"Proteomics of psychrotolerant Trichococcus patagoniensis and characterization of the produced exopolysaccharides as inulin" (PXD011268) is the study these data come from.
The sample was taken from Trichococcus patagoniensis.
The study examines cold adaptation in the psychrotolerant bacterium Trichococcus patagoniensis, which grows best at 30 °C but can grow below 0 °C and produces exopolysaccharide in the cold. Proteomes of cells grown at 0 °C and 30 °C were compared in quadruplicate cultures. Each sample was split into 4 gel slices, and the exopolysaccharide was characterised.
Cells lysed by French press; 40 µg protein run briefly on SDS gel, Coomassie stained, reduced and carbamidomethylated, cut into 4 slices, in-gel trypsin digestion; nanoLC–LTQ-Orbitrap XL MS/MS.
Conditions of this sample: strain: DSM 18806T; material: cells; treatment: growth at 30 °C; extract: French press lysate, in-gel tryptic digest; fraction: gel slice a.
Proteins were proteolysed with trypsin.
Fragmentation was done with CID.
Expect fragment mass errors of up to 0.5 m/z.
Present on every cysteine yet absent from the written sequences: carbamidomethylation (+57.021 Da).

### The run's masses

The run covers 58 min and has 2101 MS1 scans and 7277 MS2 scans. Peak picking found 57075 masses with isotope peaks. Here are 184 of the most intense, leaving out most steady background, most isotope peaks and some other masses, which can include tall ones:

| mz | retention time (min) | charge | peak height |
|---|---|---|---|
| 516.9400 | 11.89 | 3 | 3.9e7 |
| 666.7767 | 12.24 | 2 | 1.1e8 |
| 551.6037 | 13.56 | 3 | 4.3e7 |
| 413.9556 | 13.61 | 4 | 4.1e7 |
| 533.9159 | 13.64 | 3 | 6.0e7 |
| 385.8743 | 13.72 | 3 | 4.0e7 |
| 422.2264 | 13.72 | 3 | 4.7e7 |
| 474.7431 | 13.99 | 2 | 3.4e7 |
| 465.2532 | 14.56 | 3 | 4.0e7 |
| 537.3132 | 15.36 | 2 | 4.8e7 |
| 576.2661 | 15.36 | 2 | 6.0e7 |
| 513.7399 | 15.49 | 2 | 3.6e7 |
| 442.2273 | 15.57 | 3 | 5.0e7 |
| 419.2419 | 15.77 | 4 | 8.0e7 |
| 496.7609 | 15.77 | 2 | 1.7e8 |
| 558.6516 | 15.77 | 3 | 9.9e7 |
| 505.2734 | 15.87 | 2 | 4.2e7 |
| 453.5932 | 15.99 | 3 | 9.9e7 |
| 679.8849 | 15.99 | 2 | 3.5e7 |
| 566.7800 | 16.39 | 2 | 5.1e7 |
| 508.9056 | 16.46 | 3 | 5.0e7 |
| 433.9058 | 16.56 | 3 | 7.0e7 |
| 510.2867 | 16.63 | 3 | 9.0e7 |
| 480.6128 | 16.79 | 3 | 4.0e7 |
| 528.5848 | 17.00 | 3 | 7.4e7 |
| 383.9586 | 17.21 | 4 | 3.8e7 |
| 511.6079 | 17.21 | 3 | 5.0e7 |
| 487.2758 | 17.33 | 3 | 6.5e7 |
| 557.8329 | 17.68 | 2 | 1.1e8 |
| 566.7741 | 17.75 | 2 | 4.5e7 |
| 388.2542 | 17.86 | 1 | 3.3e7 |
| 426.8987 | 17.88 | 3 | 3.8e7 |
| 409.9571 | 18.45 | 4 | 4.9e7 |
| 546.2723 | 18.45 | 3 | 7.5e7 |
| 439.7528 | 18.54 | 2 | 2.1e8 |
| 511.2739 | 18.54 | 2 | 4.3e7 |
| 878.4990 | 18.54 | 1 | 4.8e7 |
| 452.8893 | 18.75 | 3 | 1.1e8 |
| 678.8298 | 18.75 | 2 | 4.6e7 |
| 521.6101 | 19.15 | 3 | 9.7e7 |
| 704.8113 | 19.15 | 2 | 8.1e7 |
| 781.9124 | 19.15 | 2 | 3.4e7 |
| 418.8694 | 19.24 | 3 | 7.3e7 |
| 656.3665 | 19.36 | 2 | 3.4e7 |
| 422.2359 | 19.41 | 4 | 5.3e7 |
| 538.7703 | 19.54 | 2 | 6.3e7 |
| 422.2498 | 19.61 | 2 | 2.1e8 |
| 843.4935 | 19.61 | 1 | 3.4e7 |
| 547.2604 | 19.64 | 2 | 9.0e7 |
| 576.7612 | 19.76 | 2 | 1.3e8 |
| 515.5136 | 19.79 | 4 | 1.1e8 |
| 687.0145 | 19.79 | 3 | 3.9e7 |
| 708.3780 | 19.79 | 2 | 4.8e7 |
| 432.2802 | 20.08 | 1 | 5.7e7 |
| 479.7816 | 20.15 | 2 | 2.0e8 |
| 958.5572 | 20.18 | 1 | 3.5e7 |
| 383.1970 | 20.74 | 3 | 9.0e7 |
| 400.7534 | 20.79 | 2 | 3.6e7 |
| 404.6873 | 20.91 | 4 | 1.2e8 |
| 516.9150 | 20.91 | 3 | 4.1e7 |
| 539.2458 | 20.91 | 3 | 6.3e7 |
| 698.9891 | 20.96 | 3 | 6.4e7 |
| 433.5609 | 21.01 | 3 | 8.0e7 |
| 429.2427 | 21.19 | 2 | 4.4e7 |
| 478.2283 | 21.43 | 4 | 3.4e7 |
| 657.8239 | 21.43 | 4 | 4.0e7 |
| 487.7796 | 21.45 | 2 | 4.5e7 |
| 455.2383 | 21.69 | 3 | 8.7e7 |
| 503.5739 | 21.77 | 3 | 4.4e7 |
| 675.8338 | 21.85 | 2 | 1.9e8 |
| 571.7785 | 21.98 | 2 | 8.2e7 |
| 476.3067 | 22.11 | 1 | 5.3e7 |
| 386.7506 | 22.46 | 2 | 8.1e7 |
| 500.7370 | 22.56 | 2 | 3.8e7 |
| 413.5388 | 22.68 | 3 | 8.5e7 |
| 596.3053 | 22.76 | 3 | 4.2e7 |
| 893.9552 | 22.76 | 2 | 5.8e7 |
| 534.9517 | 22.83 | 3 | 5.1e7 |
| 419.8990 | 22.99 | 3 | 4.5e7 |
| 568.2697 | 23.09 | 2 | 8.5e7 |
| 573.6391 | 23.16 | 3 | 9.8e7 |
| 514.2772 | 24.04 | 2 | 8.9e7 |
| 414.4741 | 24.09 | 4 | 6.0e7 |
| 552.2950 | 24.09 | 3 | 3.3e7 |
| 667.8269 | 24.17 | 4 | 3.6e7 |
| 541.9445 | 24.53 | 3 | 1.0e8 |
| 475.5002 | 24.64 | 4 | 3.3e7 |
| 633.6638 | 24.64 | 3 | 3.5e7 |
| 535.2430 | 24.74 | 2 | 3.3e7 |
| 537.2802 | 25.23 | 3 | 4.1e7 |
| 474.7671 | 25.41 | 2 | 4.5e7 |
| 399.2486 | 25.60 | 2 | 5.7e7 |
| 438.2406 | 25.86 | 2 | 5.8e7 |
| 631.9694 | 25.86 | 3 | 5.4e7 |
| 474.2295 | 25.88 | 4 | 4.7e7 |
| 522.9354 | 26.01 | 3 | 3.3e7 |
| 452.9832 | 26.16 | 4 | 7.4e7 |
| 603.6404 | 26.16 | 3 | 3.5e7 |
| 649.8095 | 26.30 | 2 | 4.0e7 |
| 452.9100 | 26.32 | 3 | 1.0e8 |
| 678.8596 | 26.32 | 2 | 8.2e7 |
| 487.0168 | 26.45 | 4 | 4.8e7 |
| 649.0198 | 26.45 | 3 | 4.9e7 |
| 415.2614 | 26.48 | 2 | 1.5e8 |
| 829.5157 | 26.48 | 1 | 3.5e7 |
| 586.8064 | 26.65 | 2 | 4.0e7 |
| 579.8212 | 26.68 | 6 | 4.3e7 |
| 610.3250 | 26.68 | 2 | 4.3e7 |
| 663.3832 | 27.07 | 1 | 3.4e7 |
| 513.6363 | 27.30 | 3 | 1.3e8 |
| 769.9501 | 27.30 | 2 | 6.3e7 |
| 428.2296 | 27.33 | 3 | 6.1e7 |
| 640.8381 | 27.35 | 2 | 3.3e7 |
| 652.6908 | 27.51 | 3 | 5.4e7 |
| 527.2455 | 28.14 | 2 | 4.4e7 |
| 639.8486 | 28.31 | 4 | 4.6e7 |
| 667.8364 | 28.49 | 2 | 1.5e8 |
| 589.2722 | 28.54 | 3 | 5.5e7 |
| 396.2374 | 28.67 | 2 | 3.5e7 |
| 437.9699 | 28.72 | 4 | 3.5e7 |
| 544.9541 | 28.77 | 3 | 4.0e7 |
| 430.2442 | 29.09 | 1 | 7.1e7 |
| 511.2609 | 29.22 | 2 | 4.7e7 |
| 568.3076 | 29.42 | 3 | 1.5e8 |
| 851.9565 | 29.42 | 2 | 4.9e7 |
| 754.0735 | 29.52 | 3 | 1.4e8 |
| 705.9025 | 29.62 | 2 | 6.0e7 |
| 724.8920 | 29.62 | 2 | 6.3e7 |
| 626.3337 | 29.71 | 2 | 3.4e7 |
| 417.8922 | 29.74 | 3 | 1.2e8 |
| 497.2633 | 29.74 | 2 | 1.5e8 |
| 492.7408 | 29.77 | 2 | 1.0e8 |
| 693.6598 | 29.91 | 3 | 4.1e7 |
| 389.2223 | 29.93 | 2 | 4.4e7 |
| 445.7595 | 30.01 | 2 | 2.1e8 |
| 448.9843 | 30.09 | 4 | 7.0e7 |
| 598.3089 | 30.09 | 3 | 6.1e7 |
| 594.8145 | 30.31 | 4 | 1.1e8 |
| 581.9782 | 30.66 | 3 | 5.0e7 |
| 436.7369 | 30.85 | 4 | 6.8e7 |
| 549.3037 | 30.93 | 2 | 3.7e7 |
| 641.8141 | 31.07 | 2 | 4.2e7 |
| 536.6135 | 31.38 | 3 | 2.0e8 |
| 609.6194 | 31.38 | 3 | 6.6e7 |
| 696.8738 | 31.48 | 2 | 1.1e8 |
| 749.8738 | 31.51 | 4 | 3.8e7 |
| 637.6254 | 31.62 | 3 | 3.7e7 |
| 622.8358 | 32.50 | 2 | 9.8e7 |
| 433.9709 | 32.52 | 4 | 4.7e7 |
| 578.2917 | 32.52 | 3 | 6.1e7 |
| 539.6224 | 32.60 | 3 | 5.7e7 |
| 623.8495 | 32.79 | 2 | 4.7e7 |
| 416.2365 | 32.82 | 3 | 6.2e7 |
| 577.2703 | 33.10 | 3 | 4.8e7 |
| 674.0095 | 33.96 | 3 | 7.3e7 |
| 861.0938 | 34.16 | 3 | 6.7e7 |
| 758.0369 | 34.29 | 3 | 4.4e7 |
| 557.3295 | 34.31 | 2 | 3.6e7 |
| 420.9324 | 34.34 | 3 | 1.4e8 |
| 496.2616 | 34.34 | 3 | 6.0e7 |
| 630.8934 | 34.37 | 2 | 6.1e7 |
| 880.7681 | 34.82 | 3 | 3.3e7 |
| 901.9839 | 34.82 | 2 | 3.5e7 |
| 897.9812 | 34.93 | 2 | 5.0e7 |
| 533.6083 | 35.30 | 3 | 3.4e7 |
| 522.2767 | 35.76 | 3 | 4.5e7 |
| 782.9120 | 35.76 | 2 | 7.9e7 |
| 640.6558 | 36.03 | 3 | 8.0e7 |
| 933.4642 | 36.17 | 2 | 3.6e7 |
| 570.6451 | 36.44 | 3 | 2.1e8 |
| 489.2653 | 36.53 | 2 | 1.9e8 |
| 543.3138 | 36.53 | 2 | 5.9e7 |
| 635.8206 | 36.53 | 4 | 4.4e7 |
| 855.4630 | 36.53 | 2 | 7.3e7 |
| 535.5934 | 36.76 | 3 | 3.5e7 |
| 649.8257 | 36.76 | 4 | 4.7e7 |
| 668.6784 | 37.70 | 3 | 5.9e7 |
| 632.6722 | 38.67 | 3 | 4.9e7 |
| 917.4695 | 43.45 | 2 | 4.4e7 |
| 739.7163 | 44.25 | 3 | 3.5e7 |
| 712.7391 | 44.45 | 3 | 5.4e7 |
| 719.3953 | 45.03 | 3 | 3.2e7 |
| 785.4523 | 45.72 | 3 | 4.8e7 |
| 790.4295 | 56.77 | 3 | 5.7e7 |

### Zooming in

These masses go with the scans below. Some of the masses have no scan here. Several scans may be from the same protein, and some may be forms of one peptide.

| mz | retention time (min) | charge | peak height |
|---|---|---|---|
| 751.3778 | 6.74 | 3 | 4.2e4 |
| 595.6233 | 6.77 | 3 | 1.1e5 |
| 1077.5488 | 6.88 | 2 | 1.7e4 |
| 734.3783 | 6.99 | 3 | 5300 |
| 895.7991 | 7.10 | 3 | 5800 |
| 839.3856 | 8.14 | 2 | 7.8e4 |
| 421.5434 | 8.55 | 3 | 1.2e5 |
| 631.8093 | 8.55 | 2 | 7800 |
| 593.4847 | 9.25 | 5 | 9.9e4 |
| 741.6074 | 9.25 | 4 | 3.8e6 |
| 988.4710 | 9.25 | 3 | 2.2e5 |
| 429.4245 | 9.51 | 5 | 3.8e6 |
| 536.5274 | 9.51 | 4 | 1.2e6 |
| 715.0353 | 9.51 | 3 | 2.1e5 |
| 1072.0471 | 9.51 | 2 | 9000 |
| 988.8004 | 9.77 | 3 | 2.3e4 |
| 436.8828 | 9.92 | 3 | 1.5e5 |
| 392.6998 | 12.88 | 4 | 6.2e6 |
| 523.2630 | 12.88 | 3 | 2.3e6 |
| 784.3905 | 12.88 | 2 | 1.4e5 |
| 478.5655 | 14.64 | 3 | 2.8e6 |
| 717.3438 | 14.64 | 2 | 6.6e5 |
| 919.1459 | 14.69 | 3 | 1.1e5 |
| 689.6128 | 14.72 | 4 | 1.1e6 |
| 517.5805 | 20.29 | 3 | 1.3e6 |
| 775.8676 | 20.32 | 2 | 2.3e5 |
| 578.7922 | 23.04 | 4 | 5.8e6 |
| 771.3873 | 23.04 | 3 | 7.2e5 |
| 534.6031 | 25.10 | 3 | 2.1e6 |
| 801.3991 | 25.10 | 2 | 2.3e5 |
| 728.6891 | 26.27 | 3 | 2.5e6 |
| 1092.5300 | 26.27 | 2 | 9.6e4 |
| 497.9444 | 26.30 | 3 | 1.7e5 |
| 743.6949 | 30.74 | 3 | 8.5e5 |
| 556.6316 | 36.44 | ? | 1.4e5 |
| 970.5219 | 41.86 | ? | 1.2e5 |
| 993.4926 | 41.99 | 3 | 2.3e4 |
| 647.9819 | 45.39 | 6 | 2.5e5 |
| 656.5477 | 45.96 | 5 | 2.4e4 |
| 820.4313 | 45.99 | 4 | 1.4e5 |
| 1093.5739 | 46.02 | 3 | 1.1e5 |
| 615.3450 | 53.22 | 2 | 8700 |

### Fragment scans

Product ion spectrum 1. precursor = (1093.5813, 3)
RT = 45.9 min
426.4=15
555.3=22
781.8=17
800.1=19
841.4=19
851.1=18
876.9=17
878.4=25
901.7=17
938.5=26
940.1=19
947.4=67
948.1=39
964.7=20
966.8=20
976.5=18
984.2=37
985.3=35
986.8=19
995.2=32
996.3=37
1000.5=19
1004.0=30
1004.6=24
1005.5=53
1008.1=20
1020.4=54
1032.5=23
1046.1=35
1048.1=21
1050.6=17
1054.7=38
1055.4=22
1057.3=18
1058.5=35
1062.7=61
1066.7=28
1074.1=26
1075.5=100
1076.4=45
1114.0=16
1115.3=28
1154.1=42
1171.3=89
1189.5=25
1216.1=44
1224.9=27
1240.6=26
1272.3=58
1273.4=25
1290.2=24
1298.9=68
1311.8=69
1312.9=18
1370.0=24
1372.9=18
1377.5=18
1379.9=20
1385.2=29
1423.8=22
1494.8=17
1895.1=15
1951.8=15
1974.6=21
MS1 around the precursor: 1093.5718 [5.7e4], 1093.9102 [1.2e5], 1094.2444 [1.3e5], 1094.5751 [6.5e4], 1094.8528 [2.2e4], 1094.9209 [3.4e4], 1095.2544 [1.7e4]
Suggested sequence: IIVRVPNEATFAPEENIITGNVAFYGATSGK
Certainty: 90%
Source protein: Glutamate synthase (NADH) large subunit (C8U37_10539, A0A2T5IMV9)
Fragment matches: [(938.5, "b17-H2O^2"), (947.4, "b17^2"), (984.2, "y19^2"), (1004.0, "b18^2"), (1020.4, "y20^2"), (1054.7, "b19^2"), (1171.3, "y12"), (1189.5, "b22^2"), (1216.1, "b23-H2O^2"), (1224.9, "b23^2"), (1240.6, "b11"), (1272.3, "y13"), (1273.4, "y13 13C"), (1298.9, "b24^2"), (1379.9, "b25^2"), (1385.2, "y14"), (1494.8, "b28^2")]

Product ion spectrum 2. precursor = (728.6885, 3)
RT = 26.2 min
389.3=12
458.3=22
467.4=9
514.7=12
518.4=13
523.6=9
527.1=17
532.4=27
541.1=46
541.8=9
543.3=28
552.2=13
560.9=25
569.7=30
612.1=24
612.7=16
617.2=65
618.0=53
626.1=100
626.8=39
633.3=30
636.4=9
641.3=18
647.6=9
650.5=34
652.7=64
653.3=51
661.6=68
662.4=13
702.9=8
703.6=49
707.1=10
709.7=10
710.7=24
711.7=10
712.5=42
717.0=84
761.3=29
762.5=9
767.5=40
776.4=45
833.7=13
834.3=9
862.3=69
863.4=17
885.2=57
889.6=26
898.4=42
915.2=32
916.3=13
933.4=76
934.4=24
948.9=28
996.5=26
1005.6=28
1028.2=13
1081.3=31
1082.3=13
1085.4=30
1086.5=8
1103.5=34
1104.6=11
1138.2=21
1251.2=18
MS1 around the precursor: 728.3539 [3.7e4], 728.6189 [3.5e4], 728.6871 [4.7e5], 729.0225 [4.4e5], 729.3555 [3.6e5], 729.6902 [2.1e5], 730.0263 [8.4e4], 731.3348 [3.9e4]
Suggested sequence: VCHLNTCPVGIATQDETLR
Certainty: 99%
Source protein: Glutamate synthase (NADH) large subunit (C8U37_10539, A0A2T5IMV9)
Fragment matches: [(389.3, "y3"), (467.4, "y8^2"), (518.4, "y4"), (523.6, "y9^2"), (541.1, "b9^2"), (552.2, "y10^2"), (560.9, "b10-H2O^2"), (569.7, "b10^2"), (626.1, "b11^2"), (633.3, "y5"), (650.5, "y12^2"), (661.6, "b12^2"), (712.5, "b13^2"), (761.3, "y6"), (762.5, "y6 13C"), (776.4, "b14^2"), (833.7, "b15^2"), (862.3, "y7"), (863.4, "y7 13C"), (885.2, "b7"), (889.6, "b16-H2O^2"), (898.4, "b16^2"), (933.4, "y8"), (934.4, "y8 13C"), (948.9, "b17^2"), (996.5, "b18-H2O^2"), (1005.6, "b18^2"), (1081.3, "b9"), (1082.3, "b9 13C"), (1103.5, "y10"), (1104.6, "y10 13C")]

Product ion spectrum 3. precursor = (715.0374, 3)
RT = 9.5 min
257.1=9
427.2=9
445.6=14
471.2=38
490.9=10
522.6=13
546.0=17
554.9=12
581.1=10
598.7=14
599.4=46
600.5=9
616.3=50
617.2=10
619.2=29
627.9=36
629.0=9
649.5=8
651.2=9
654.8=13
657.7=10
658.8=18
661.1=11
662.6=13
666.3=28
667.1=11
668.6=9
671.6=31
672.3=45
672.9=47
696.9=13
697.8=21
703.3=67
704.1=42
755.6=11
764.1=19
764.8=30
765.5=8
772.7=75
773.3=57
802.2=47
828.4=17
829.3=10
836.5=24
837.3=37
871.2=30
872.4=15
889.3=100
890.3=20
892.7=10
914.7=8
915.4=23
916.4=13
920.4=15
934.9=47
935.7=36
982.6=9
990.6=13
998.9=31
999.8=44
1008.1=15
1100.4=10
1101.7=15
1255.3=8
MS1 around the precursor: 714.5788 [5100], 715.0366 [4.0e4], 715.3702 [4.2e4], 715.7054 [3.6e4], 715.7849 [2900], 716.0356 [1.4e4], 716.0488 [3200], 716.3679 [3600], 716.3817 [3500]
Suggested sequence: MNRVDSVSPNKSNDKPVQK
Certainty: 99%
Source protein: Translation initiation factor IF-2 (infB, A0A2T5IKA0)
Fragment matches: [(257.1, "y2-H2O"), (471.2, "y4"), (599.4, "y5"), (600.5, "y5 13C"), (616.3, "b5"), (617.2, "b5 13C"), (627.9, "y11^2"), (649.5, "b12-H2O^2"), (658.8, "b12^2"), (671.6, "y12^2 or y18^3"), (703.3, "b6"), (764.8, "y14^2"), (772.7, "b14^2"), (828.4, "y7"), (829.3, "y7 13C"), (837.3, "b15^2"), (889.3, "b8"), (890.3, "b8 13C"), (915.4, "y8"), (916.4, "y8 13C"), (934.9, "b17^2"), (998.9, "b18^2"), (1100.4, "b10")]

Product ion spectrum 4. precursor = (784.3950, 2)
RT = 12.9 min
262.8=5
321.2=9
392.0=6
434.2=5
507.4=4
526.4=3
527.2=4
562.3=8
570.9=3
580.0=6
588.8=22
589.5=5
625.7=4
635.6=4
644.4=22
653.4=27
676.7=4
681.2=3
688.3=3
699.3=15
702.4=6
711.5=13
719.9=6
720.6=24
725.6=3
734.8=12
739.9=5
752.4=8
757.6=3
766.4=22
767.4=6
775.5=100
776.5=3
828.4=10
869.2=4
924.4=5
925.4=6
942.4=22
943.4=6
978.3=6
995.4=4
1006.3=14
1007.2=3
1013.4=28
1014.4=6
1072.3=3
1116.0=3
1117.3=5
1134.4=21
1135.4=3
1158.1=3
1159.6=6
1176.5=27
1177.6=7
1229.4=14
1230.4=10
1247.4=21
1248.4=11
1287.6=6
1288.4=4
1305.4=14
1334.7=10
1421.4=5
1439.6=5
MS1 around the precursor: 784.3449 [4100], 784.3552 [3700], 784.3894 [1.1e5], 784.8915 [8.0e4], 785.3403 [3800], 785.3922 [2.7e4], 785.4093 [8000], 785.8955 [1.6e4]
Suggested sequence: VYEYANEHKISSK
Certainty: 99%
Source protein: Translation initiation factor IF-2 (infB, A0A2T5IKA0)
Fragment matches: [(321.2, "y3"), (392.0, "b3"), (434.2, "y4"), (527.2, "a4"), (562.3, "y5"), (588.8, "y10^2"), (644.4, "y11-H2O^2"), (653.4, "y11^2"), (681.2, "y6-H2O"), (699.3, "y6"), (711.5, "b12^2"), (734.8, "y12^2"), (775.5, "p-H2O^2"), (828.4, "y7"), (869.2, "b7"), (924.4, "y8-H2O"), (925.4, "y8-NH3"), (942.4, "y8"), (943.4, "y8 13C"), (978.3, "a8"), (995.4, "y9-H2O"), (1006.3, "b8"), (1007.2, "b8 13C"), (1013.4, "y9"), (1014.4, "y9 13C"), (1117.3, "b9-NH3"), (1134.4, "b9"), (1135.4, "b9 13C"), (1176.5, "y10"), (1177.6, "y10 13C"), (1229.4, "b10-H2O"), (1230.4, "b10-H2O 13C"), (1247.4, "b10"), (1248.4, "b10 13C"), (1287.6, "y11-H2O"), (1305.4, "y11"), (1334.7, "b11"), (1421.4, "b12")]

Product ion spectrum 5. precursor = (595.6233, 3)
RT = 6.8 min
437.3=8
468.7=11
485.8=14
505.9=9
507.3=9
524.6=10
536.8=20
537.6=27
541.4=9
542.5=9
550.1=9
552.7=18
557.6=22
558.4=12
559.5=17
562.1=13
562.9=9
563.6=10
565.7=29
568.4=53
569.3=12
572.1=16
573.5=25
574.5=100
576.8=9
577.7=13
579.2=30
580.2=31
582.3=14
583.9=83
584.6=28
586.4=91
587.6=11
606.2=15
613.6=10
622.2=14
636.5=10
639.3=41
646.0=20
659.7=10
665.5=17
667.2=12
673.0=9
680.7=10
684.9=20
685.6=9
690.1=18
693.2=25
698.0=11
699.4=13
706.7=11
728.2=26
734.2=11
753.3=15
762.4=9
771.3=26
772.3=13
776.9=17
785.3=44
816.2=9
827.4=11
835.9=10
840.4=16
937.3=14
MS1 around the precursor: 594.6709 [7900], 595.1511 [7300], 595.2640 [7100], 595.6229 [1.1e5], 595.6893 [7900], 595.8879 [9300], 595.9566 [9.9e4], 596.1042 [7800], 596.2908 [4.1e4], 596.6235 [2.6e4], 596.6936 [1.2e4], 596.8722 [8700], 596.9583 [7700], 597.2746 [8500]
Suggested sequence: NTDM[+15.9949]KNKPSNPSPNPK
Certainty: 99%
Source protein: Translation initiation factor IF-2 (infB, A0A2T5IKA0)
Fragment matches: [(606.2, "b5"), (639.3, "y6"), (753.3, "y7"), (785.3, "y14^2"), (835.9, "y15^2"), (840.4, "y8")]

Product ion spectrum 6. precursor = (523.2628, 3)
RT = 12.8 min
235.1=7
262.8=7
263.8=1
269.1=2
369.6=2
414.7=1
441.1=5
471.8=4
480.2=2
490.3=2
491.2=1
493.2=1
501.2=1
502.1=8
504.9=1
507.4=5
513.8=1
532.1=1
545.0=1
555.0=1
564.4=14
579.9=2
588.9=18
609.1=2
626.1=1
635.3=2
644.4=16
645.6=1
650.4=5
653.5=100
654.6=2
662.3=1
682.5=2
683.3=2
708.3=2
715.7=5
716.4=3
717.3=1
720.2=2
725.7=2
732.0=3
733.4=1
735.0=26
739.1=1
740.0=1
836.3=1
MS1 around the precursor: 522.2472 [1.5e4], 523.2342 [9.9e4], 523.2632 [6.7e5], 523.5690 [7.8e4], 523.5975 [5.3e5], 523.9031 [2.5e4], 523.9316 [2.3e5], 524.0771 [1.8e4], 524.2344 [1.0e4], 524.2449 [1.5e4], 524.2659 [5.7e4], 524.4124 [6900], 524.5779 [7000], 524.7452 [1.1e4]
Same neutral mass as scan 4, in a different charge state and at about the same time. The peaks in common include that scan's y10^2, y11^2 and y12^2.
Suggested sequence: VYEYANEHKISSK
Certainty: 99%
Source protein: Translation initiation factor IF-2 (infB, A0A2T5IKA0)
Fragment matches: [(235.1, "a2"), (471.8, "y8^2"), (507.4, "y9^2"), (579.9, "y10-H2O^2"), (588.9, "y10^2"), (644.4, "y11-H2O^2"), (653.5, "y11^2"), (735.0, "y12^2")]

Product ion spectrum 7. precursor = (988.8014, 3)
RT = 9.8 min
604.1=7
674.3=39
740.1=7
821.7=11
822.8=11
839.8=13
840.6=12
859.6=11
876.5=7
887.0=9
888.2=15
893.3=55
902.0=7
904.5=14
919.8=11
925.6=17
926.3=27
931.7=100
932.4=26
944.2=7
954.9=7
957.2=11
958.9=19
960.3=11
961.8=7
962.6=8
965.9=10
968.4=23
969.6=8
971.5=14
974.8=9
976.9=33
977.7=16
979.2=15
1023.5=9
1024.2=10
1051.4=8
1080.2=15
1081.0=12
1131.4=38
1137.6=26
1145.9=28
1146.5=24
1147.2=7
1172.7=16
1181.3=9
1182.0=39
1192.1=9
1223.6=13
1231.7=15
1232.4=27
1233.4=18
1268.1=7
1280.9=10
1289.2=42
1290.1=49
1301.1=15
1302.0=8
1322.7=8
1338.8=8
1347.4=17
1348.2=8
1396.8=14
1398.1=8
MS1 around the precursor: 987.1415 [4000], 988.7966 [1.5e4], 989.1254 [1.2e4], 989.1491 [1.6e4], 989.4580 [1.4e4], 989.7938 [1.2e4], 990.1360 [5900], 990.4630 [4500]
Suggested sequence: TANTNTTTNAPAKSNRPSYGQN[+0.9840]SGGSNPR
Certainty: 70%
Alternatives: TANTNTTTNAPAKSNRPSYGQ[+0.9840]NSGGSNPR, 5%
Same sequence; the site is what is uncertain.
Source protein: Translation initiation factor IF-2 (infB, A0A2T5IKA0), if the peptide is right
Fragment matches, taking the likeliest candidate: [(674.3, "y7"), (822.8, "b16^2"), (839.8, "y16^2"), (931.7, "y27^3"), (1023.5, "y20^2"), (1131.4, "y22^2"), (1137.6, "y11"), (1145.9, "b22^2"), (1182.0, "y23^2"), (1232.4, "y24^2"), (1289.2, "y25^2"), (1290.1, "b26^2"), (1347.4, "b27^2"), (1396.8, "y27^2")]

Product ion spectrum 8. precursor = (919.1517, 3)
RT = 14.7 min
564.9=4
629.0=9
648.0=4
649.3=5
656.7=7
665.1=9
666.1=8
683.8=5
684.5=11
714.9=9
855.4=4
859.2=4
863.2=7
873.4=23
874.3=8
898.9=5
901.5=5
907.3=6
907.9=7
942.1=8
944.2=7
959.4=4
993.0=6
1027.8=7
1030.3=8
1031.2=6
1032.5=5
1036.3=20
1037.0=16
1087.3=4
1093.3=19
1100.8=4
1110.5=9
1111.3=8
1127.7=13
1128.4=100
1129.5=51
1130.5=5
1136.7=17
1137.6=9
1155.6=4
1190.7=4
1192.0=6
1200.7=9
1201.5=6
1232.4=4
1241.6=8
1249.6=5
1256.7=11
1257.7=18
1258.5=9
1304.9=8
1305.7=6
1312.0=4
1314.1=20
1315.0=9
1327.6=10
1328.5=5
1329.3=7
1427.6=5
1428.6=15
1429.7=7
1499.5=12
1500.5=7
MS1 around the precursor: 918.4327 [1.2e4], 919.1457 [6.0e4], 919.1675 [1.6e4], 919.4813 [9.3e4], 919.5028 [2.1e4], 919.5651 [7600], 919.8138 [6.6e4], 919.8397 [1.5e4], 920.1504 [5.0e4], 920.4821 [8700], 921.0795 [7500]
Suggested sequence: KLNQSISSTAGNQVAKPSAPQSNATQK
Certainty: 99%
Source protein: Translation initiation factor IF-2 (infB, A0A2T5IKA0)
Fragment matches: [(629.0, "y12^2"), (665.1, "b13^2"), (684.5, "b6"), (714.9, "b14^2"), (873.4, "y8"), (874.3, "y8 13C"), (898.9, "y18^2"), (942.1, "b19^2"), (959.4, "b9"), (993.0, "y20^2"), (1030.3, "b10"), (1031.2, "b10 13C"), (1036.3, "y21^2"), (1087.3, "b11"), (1093.3, "y22^2"), (1110.5, "y11-H2O"), (1111.3, "y11-H2O 13C"), (1128.4, "y11"), (1129.5, "y11 13C"), (1136.7, "y23^2"), (1190.7, "b24^2"), (1200.7, "y24^2"), (1241.6, "b25^2"), (1256.7, "y12"), (1257.7, "y25^2"), (1314.1, "y26^2"), (1327.6, "y13"), (1328.5, "y13 13C"), (1428.6, "b14"), (1429.7, "b14 13C"), (1499.5, "b15"), (1500.5, "b15 13C")]

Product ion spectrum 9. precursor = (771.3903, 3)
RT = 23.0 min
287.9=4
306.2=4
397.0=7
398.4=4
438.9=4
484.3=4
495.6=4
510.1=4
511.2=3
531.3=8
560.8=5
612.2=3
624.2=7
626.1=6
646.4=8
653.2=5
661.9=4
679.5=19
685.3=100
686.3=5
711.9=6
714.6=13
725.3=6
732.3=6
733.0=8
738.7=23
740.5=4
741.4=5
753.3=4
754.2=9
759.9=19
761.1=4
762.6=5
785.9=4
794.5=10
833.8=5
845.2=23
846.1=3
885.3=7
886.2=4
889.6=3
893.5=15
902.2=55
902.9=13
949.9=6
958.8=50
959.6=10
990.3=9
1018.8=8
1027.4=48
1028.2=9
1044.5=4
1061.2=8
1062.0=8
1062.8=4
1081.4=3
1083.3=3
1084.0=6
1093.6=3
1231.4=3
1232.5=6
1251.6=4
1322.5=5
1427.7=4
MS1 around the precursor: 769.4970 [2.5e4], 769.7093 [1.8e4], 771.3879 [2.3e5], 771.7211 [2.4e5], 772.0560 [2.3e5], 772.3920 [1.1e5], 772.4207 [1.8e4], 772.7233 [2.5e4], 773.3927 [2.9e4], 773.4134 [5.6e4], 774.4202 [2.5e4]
Against scan 2, this peptide measures about 128.11 Da heavier. The peaks in common include scan 2's b7, b9, b12^2 and b15^2. Shifted by that mass, divided by the ion's charge: that scan's y4 to 646.4 (y5 here), y7 to 990.3 (y8 here), y8^2 to 531.3 (y9^2 here), y12^2 to 714.6 (y13^2 here).
Suggested sequence: VCHLNTCPVGIATQDETLRK
Certainty: 99%
Source protein: Glutamate synthase (NADH) large subunit (C8U37_10539, A0A2T5IMV9)
Fragment matches: [(397.0, "b3"), (510.1, "b4"), (531.3, "y9^2"), (624.2, "b5"), (646.4, "y5"), (661.9, "b12^2"), (685.3, "y18^3"), (714.6, "y13^2"), (725.3, "b6"), (738.7, "y19^3"), (794.5, "y14^2"), (833.8, "b15^2"), (845.2, "y15^2"), (885.3, "b7"), (886.2, "b7 13C"), (902.2, "y16^2"), (958.8, "y17^2"), (990.3, "y8"), (1027.4, "y18^2"), (1044.5, "y9-NH3"), (1081.4, "b9"), (1251.6, "b11"), (1322.5, "b12"), (1427.7, "y13")]

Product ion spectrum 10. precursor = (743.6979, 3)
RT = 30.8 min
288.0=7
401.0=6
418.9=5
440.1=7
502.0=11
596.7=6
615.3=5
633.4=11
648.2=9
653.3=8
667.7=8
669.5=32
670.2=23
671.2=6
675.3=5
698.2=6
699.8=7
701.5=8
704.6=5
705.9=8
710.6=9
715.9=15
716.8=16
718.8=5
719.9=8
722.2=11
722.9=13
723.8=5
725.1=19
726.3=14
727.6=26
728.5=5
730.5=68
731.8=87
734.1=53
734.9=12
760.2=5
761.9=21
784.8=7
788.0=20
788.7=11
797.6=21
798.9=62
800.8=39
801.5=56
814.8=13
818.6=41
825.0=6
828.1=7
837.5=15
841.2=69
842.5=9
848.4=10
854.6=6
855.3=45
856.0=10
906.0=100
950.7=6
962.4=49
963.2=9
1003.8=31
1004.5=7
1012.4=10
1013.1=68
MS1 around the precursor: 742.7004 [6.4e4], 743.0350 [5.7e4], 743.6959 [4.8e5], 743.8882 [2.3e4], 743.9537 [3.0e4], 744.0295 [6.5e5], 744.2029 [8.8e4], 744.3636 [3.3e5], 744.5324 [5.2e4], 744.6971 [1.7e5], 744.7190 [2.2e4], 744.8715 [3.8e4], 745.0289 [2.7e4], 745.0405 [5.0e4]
Suggested sequence: GM[+15.9949]TLTLEGDSNDYIGKGLSGGK
Certainty: 90%
Source protein: Glutamate synthase (NADH) large subunit (C8U37_10539, A0A2T5IMV9)
Fragment matches: [(288.0, "b3-H2O"), (615.3, "b6-H2O"), (633.4, "b6"), (648.2, "y13^2"), (705.9, "y14^2"), (798.9, "y16^2"), (855.3, "y17^2"), (906.0, "y18^2"), (962.4, "y19^2"), (1013.1, "y20^2")]

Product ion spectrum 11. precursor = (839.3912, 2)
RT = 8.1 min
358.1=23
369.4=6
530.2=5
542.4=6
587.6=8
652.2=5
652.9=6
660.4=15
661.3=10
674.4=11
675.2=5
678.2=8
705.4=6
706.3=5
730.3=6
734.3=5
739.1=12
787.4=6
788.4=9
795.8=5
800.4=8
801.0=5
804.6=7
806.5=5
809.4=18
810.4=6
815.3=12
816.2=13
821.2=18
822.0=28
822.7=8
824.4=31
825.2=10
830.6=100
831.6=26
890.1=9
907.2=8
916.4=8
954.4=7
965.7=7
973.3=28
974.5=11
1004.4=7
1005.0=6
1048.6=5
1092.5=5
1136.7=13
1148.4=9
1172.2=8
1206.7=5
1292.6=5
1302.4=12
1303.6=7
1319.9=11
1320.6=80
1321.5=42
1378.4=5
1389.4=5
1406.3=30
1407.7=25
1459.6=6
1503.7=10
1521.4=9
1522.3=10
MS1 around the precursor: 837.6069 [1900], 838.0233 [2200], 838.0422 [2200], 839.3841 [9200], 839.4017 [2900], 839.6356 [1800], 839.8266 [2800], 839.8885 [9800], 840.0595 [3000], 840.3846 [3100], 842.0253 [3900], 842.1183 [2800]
Suggested sequence: SNRPSYGQNSGGSNPR
Certainty: 99%
Source protein: Translation initiation factor IF-2 (infB, A0A2T5IKA0)
Fragment matches: [(358.1, "b3"), (530.2, "y5"), (542.4, "b5"), (587.6, "y6"), (674.4, "y7"), (675.2, "y7 13C"), (705.4, "b6"), (734.3, "a7"), (739.1, "y14^2"), (788.4, "y8"), (795.8, "y15^2"), (830.6, "p-H2O^2"), (916.4, "y9"), (973.3, "y10"), (974.5, "y10 13C"), (1004.4, "b9"), (1136.7, "y11"), (1148.4, "b11"), (1206.7, "y12-NH3"), (1292.6, "b13"), (1303.6, "y13-NH3"), (1320.6, "y13"), (1321.5, "y13 13C"), (1459.6, "y14-NH3"), (1503.7, "b15")]

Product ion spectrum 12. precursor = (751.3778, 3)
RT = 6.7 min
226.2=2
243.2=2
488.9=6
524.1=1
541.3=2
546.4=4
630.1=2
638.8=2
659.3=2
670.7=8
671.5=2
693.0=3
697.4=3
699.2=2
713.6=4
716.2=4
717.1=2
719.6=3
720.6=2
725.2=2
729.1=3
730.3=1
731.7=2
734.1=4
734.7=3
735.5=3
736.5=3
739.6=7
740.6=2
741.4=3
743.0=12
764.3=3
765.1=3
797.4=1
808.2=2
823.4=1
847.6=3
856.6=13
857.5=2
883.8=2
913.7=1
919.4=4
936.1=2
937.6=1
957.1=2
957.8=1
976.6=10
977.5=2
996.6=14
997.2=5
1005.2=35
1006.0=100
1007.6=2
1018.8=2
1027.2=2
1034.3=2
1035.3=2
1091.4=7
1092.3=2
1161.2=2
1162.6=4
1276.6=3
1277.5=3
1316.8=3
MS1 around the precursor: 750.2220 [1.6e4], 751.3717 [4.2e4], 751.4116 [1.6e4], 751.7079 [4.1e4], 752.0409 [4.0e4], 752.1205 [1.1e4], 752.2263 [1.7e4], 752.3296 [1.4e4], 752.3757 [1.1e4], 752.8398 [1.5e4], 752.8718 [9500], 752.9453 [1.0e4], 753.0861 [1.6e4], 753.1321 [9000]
Suggested sequence: NKPSNPSPNPKN[+0.9840]GSENKGQTR
Certainty: 90%
Source protein: Translation initiation factor IF-2 (infB, A0A2T5IKA0)
Fragment matches: [(488.9, "y9^2"), (541.3, "b5"), (546.4, "y10^2"), (670.7, "y19^3"), (725.2, "b7"), (764.3, "y14^2"), (856.6, "y16^2"), (976.6, "y9"), (977.5, "y9 13C"), (996.6, "y19-H2O^2"), (1005.2, "y19^2"), (1091.4, "y10"), (1092.3, "y10 13C"), (1276.6, "b12")]

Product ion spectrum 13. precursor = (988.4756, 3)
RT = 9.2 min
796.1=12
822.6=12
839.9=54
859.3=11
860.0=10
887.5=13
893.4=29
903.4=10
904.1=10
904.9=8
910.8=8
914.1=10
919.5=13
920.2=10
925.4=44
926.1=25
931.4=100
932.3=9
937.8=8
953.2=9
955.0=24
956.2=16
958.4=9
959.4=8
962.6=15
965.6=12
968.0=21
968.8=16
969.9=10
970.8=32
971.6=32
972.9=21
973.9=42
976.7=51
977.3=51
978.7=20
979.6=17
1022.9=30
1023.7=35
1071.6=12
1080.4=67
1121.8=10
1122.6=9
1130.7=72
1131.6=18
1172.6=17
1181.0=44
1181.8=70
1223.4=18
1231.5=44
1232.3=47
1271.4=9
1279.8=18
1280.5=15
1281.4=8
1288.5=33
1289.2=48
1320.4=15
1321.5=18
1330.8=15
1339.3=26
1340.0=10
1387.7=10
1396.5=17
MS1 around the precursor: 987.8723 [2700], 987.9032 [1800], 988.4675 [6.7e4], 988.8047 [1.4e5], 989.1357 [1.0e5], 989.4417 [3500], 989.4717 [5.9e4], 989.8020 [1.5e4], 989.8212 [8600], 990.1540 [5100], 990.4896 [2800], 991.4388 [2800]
Suggested sequence: TANTNTTTNAPAKSNRPSYGQNSGGSNPR
Certainty: 99%
Source protein: Translation initiation factor IF-2 (infB, A0A2T5IKA0)
Fragment matches: [(796.1, "y15^2"), (822.6, "b16^2"), (839.9, "y16^2"), (903.4, "y17^2"), (919.5, "b9"), (931.4, "y27^3"), (1022.9, "y20^2"), (1080.4, "y21^2"), (1130.7, "y22^2"), (1181.0, "y23^2"), (1223.4, "y12"), (1231.5, "y24^2"), (1288.5, "y25^2"), (1320.4, "y13"), (1339.3, "y26^2")]

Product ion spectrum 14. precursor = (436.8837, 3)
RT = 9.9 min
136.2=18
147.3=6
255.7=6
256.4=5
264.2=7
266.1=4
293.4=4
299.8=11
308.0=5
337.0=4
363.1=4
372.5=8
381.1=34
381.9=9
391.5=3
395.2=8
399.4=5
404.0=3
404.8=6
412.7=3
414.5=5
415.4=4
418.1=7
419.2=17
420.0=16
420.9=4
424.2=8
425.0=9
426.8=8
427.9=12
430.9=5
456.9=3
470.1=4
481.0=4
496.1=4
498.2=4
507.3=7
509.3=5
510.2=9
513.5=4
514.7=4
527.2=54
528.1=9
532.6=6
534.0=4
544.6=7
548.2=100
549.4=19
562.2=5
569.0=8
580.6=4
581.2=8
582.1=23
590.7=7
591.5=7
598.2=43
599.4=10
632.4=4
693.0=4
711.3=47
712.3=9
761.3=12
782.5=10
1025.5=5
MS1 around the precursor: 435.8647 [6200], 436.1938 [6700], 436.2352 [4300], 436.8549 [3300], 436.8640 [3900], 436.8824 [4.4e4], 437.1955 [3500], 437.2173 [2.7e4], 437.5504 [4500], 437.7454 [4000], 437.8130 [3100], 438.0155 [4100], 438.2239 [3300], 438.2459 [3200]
Suggested sequence: RVYEYANEHK
Certainty: 99%
Source protein: Translation initiation factor IF-2 (infB, A0A2T5IKA0)
Fragment matches: [(136.2, "immonium Y"), (264.2, "y4^2"), (266.1, "y2-H2O"), (299.8, "y5^2"), (381.1, "y6^2"), (395.2, "y3-H2O"), (419.2, "b3"), (509.3, "y4-H2O"), (510.2, "y4-NH3"), (527.2, "y4"), (528.1, "y4 13C"), (548.2, "b4"), (581.2, "y5-NH3"), (582.1, "b9^2"), (598.2, "y5"), (711.3, "b5"), (712.3, "b5 13C"), (761.3, "y6"), (782.5, "b6"), (1025.5, "b8")]

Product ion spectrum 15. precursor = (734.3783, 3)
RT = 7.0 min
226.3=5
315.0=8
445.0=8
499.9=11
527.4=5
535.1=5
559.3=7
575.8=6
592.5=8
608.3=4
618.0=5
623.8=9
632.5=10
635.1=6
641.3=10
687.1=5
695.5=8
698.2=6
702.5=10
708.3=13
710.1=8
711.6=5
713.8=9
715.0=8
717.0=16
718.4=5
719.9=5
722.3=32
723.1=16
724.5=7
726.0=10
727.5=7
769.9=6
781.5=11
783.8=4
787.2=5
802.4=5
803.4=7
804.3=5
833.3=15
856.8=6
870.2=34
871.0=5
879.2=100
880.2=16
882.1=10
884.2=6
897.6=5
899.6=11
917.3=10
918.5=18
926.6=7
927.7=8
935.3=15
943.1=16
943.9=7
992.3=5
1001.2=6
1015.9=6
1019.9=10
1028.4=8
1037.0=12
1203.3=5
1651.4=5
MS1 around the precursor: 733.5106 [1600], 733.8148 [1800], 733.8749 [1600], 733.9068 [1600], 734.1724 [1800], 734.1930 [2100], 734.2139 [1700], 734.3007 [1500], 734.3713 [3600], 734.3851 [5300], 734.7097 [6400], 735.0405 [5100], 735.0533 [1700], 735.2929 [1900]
Suggested sequence: SNDKPVQKTANTNTTTNAPAK
Certainty: 99%
Source protein: Translation initiation factor IF-2 (infB, A0A2T5IKA0)
Fragment matches: [(315.0, "y3"), (445.0, "b4"), (499.9, "b9^2 or y5"), (535.1, "b10^2"), (592.5, "b11^2"), (641.3, "b6"), (702.5, "y7"), (708.3, "y14-NH3^2 or y14-H2O^2"), (717.0, "y14^2"), (803.4, "y8"), (870.2, "y17-H2O^2 or y17-NH3^2"), (879.2, "y17^2"), (899.6, "b17-H2O^2"), (917.3, "y9"), (935.3, "b18-NH3^2 or b18-H2O^2"), (943.1, "y18^2"), (1203.3, "y12")]

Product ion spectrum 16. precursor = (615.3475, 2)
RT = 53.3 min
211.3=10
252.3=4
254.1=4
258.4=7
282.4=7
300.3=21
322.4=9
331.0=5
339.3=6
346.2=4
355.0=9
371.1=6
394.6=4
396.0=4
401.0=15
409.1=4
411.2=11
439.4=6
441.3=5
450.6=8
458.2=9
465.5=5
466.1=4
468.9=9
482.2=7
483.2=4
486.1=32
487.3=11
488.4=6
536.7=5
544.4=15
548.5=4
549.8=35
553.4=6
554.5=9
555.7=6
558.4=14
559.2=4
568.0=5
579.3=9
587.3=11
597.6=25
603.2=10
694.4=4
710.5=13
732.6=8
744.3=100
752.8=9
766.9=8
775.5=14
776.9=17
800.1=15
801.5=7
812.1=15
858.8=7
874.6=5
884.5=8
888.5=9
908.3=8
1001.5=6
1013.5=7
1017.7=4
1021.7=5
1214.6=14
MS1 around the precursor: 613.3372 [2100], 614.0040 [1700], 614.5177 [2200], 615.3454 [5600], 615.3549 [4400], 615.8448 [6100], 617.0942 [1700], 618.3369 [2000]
Suggested sequence: MPAWPVIIFR
Certainty: 99%
Source protein: Probable phosphoketolase (C8U37_10415, A0A2T5INI0)
Fragment matches: [(211.3, "b2-H2O"), (300.3, "b3"), (322.4, "y2"), (458.2, "a4"), (466.1, "y7^2"), (486.1, "b4"), (548.5, "y4"), (549.8, "y9^2"), (744.3, "y6")]

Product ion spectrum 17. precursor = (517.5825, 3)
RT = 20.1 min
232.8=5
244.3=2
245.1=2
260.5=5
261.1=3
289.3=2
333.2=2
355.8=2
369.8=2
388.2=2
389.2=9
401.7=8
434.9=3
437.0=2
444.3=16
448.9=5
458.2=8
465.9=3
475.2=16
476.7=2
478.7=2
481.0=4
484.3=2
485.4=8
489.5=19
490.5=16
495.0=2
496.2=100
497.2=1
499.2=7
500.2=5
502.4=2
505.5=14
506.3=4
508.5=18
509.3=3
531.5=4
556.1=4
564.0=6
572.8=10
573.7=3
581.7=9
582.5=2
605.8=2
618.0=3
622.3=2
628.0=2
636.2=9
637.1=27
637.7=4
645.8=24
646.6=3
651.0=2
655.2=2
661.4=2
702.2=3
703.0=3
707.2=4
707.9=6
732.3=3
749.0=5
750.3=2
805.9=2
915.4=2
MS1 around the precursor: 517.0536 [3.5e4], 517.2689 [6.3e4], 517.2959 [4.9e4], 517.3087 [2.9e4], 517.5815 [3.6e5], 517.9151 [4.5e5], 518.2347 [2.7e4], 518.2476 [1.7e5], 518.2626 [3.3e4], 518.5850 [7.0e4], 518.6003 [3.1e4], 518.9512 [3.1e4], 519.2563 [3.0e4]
Suggested sequence: M[+15.9949]LQEHM[+15.9949]IFTGSPK
Certainty: 99%
Source protein: Glutamate synthase (NADH) large subunit (C8U37_10539, A0A2T5IMV9)
Fragment matches: [(261.1, "b2"), (389.2, "b3"), (401.7, "b6^2"), (458.2, "b7^2"), (508.5, "y9-H2O^2"), (572.8, "y10-H2O^2"), (581.7, "y10^2"), (636.2, "y6"), (915.4, "b7")]

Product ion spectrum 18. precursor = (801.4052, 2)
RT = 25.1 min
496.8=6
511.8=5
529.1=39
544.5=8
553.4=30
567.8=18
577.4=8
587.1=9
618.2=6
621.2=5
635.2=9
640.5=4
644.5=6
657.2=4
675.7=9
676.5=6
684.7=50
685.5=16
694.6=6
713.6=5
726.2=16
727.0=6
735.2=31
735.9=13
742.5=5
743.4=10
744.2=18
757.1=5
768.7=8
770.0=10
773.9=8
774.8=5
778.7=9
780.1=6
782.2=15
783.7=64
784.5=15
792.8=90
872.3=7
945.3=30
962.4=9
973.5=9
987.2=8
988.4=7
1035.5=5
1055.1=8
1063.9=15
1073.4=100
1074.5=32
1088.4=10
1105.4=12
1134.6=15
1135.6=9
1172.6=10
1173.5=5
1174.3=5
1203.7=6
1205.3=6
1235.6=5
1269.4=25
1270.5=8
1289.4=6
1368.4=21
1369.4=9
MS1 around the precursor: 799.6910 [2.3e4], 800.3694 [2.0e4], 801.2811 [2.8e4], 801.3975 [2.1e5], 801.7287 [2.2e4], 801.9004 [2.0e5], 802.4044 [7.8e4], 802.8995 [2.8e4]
Suggested sequence: YAFDERYKPVVTN
Certainty: 99%
Source protein: Glutamate synthase (NADH) large subunit (C8U37_10539, A0A2T5IMV9)
Fragment matches: [(529.1, "y5"), (553.4, "y9^2"), (635.2, "b10^2"), (657.2, "y6"), (684.7, "b11^2 or y11^2"), (735.2, "b12^2"), (782.2, "b6"), (945.3, "b7"), (1073.4, "b8"), (1074.5, "b8 13C"), (1088.4, "y9-NH3"), (1105.4, "y9"), (1269.4, "b10"), (1270.5, "b10 13C"), (1368.4, "b11"), (1369.4, "b11 13C")]

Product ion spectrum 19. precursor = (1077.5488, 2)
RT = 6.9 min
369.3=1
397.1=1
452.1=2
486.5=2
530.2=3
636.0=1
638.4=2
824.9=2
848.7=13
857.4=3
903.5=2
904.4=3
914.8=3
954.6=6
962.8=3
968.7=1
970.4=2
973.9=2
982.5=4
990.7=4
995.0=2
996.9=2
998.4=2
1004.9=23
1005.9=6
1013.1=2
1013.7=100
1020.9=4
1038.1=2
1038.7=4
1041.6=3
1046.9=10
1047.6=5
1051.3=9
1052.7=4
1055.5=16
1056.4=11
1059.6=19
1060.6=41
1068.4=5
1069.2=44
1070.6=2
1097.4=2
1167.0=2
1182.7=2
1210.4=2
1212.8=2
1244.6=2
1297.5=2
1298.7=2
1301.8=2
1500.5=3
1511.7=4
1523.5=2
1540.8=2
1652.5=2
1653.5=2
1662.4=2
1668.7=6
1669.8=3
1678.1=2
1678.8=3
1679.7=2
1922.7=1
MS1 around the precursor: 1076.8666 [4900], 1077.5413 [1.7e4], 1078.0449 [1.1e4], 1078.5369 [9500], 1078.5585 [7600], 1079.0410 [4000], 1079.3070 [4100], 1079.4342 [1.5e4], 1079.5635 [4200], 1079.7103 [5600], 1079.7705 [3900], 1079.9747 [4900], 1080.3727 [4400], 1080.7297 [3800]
Suggested sequence: NTNRPAQATSQAGQNRPNTK
Certainty: 99%
Source protein: Translation initiation factor IF-2 (infB, A0A2T5IKA0)
Fragment matches: [(848.7, "b16^2"), (857.4, "y7"), (954.6, "b9"), (1004.9, "b19^2"), (1041.6, "b10"), (1297.5, "b13"), (1298.7, "b13 13C"), (1511.7, "a15"), (1668.7, "y16"), (1669.8, "y16 13C"), (1678.8, "b16-NH3"), (1679.7, "b16-NH3 13C")]

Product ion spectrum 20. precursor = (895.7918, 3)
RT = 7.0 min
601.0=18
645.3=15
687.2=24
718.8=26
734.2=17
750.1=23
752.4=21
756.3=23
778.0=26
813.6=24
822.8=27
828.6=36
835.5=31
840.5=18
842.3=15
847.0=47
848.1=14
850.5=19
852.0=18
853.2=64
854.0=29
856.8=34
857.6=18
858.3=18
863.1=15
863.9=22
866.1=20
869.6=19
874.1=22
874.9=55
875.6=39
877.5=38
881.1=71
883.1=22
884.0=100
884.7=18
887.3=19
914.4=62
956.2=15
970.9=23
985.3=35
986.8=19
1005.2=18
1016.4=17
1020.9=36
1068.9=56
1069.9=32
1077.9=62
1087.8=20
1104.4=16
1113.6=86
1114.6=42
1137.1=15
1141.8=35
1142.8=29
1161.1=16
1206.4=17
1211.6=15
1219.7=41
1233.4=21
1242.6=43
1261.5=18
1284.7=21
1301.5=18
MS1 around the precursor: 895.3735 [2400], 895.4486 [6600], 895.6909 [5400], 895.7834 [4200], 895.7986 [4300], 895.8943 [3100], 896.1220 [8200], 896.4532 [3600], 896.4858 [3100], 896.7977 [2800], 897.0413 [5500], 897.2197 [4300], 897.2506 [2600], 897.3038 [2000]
Suggested sequence: TTAEKNTNRPAQATSQAGQNRPN[+0.9840]TK
Certainty: 30%
Alternatives: TTAEKNTNRPAQ[+0.9840]ATSQAGQNRPNTK, 25%; TTAEKNTNRPAQATSQ[+0.9840]AGQNRPNTK, 15%; TTAEKNTNRPAQATSQAGQNRPNTK as its M+1 isotope, 5%
Source protein: Translation initiation factor IF-2 (infB, A0A2T5IKA0), if the peptide is right
Fragment matches, taking the likeliest candidate: [(645.3, "b6"), (687.2, "y13^2"), (828.6, "y23^3"), (835.5, "y16^2"), (850.5, "b16^2"), (858.3, "y7"), (914.4, "b18^2"), (970.9, "y18^2"), (1016.4, "b9"), (1020.9, "y19^2"), (1077.9, "y20^2"), (1113.6, "b10 or b21^2"), (1141.8, "y21^2"), (1219.7, "b23^2"), (1242.6, "y23^2")]

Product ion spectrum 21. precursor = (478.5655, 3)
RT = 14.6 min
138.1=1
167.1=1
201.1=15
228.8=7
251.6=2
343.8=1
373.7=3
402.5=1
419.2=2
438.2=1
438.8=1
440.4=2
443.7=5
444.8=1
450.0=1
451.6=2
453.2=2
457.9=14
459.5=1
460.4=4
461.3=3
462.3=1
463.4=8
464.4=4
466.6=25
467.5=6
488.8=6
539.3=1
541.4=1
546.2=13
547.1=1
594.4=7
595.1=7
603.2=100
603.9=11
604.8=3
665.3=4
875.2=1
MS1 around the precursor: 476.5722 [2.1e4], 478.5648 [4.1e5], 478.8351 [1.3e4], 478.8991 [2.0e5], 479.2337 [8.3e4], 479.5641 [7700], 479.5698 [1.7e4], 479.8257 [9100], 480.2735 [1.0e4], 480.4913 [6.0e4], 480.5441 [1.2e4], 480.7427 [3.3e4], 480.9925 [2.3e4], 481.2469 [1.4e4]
Suggested sequence: DLNDTENDTIKR
Certainty: 90%
Source protein: Glutamate synthase (NADH) large subunit (C8U37_10539, A0A2T5IMV9)
Fragment matches: [(201.1, "a2"), (373.7, "y6^2"), (457.9, "b4"), (488.8, "y8^2"), (546.2, "y9^2"), (594.4, "y10-H2O^2"), (603.2, "y10^2")]

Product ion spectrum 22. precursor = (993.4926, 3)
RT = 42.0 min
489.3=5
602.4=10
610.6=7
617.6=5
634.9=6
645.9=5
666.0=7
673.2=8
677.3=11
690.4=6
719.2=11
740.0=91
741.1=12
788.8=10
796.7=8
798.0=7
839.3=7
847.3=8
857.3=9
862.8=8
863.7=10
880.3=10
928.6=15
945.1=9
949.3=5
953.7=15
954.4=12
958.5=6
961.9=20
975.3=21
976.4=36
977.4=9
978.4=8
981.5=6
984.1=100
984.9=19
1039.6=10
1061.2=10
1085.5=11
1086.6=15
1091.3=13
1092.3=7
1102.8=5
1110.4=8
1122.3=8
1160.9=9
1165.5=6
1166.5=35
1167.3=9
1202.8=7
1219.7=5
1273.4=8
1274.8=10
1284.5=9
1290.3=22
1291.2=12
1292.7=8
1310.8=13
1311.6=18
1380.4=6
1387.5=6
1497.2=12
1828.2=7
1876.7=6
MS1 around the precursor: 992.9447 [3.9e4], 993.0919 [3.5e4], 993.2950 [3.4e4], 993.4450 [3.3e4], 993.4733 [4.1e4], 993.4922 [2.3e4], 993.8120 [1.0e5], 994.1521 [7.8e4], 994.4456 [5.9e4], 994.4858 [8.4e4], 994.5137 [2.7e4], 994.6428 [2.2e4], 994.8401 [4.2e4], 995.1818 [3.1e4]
Suggested sequence: NSGVDTVVEGIGDHGCEYMTGGTVLIIGK
Certainty: 90%
Source protein: Glutamate synthase (NADH) large subunit (C8U37_10539, A0A2T5IMV9)
Fragment matches: [(673.2, "b7"), (719.2, "b15^2"), (857.3, "y9"), (863.7, "b17^2"), (954.4, "y18^2"), (1039.6, "y20^2"), (1061.2, "b20^2"), (1311.6, "y25^2")]

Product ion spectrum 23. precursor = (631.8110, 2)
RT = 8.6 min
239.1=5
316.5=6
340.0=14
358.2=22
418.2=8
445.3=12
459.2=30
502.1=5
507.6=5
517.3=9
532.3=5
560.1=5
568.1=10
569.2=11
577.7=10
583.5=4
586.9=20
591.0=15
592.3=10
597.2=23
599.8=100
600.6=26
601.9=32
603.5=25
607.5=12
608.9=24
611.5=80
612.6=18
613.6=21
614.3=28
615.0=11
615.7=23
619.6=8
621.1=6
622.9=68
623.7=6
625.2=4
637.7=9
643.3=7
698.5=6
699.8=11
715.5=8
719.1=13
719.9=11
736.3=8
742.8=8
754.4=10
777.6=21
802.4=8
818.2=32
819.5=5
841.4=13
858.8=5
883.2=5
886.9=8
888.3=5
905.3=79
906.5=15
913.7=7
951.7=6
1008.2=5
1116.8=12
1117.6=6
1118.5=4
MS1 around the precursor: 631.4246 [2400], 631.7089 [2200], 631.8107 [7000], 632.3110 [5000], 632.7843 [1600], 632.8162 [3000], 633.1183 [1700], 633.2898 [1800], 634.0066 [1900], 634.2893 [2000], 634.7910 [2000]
Suggested sequence: M[+15.9949]NRVDSVSPNK
Certainty: 99%
Source protein: Translation initiation factor IF-2 (infB, A0A2T5IKA0)
Fragment matches: [(340.0, "y3-H2O"), (358.2, "y3"), (418.2, "b3"), (445.3, "y4"), (517.3, "b4"), (614.3, "b5-H2O or y6-NH3"), (622.9, "p-H2O^2"), (719.1, "b6"), (818.2, "b7"), (888.3, "b8-NH3"), (905.3, "b8")]

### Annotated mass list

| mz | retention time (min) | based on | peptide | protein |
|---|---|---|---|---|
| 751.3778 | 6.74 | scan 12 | NKPSNPSPNPKN[+0.9840]GSENKGQTR | infB |
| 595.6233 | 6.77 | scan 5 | NTDM[+15.9949]KNKPSNPSPNPK | infB |
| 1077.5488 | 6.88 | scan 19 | NTNRPAQATSQAGQNRPNTK | infB |
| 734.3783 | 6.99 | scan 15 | SNDKPVQKTANTNTTTNAPAK | infB |
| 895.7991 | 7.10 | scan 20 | TTAEKNTNRPAQATSQAGQNRPN[+0.9840]TK (only a guess) | infB, if the peptide is right |
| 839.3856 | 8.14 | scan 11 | SNRPSYGQNSGGSNPR | infB |
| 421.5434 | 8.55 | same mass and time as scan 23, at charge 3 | M[+15.9949]NRVDSVSPNK | infB |
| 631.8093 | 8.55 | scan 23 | M[+15.9949]NRVDSVSPNK | infB |
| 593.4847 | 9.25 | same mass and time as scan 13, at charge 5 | TANTNTTTNAPAKSNRPSYGQNSGGSNPR | infB |
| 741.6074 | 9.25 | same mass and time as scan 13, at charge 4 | TANTNTTTNAPAKSNRPSYGQNSGGSNPR | infB |
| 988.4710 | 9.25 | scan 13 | TANTNTTTNAPAKSNRPSYGQNSGGSNPR | infB |
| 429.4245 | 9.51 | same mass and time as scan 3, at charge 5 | MNRVDSVSPNKSNDKPVQK | infB |
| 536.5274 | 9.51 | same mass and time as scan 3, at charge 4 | MNRVDSVSPNKSNDKPVQK | infB |
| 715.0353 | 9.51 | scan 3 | MNRVDSVSPNKSNDKPVQK | infB |
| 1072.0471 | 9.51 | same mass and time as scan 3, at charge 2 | MNRVDSVSPNKSNDKPVQK | infB |
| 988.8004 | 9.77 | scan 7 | TANTNTTTNAPAKSNRPSYGQN[+0.9840]SGGSNPR (uncertain) | infB, if the peptide is right |
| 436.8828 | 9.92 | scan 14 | RVYEYANEHK | infB |
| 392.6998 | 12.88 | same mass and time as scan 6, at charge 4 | VYEYANEHKISSK | infB |
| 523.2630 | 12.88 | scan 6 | VYEYANEHKISSK | infB |
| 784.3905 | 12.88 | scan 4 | VYEYANEHKISSK | infB |
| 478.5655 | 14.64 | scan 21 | DLNDTENDTIKR | Glutamate synthase (NADH) large subunit (A0A2T5IMV9) |
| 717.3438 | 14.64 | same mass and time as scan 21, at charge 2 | DLNDTENDTIKR | Glutamate synthase (NADH) large subunit (A0A2T5IMV9) |
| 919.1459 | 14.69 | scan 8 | KLNQSISSTAGNQVAKPSAPQSNATQK | infB |
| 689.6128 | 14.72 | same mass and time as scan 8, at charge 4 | KLNQSISSTAGNQVAKPSAPQSNATQK | infB |
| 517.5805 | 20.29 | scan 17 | M[+15.9949]LQEHM[+15.9949]IFTGSPK | Glutamate synthase (NADH) large subunit (A0A2T5IMV9) |
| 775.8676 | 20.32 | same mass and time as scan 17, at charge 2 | M[+15.9949]LQEHM[+15.9949]IFTGSPK | Glutamate synthase (NADH) large subunit (A0A2T5IMV9) |
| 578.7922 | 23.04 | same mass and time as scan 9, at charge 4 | VCHLNTCPVGIATQDETLRK | Glutamate synthase (NADH) large subunit (A0A2T5IMV9) |
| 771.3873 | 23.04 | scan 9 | VCHLNTCPVGIATQDETLRK | Glutamate synthase (NADH) large subunit (A0A2T5IMV9) |
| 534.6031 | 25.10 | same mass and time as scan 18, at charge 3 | YAFDERYKPVVTN | Glutamate synthase (NADH) large subunit (A0A2T5IMV9) |
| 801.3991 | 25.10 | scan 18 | YAFDERYKPVVTN | Glutamate synthase (NADH) large subunit (A0A2T5IMV9) |
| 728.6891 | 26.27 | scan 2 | VCHLNTCPVGIATQDETLR | Glutamate synthase (NADH) large subunit (A0A2T5IMV9) |
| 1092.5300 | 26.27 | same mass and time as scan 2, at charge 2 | VCHLNTCPVGIATQDETLR | Glutamate synthase (NADH) large subunit (A0A2T5IMV9) |
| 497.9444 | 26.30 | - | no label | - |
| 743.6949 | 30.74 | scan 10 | GM[+15.9949]TLTLEGDSNDYIGKGLSGGK | Glutamate synthase (NADH) large subunit (A0A2T5IMV9) |
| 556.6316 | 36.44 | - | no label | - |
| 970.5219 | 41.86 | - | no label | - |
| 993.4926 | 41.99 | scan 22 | NSGVDTVVEGIGDHGCEYMTGGTVLIIGK | Glutamate synthase (NADH) large subunit (A0A2T5IMV9) |
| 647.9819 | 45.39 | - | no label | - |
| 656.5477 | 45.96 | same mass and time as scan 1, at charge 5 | IIVRVPNEATFAPEENIITGNVAFYGATSGK | Glutamate synthase (NADH) large subunit (A0A2T5IMV9) |
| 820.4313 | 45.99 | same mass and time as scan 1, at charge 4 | IIVRVPNEATFAPEENIITGNVAFYGATSGK | Glutamate synthase (NADH) large subunit (A0A2T5IMV9) |
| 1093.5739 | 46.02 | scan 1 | IIVRVPNEATFAPEENIITGNVAFYGATSGK | Glutamate synthase (NADH) large subunit (A0A2T5IMV9) |
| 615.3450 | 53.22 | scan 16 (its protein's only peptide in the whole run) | MPAWPVIIFR | Probable phosphoketolase (A0A2T5INI0) (rests on one peptide) |

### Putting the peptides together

- Scans 1, 2, 9, 10, 17, 18, 21 and 22: 8 peptides of Glutamate synthase (NADH) large subunit (C8U37_10539, A0A2T5IMV9). These scans cover residues 1135-1154, 1314-1366, 1381-1409, 1443-1467 and 1513-1525 of its 1525 residues.
- Scans 3, 4, 5, 6, 8, 11, 12, 13, 14, 15, 19 and 23: 11 peptides of Translation initiation factor IF-2 (infB, A0A2T5IKA0). These scans cover residues 5-18, 45-71, 97-122 and 128-195 of its 817 residues. Scans 7 and 20 may belong here too.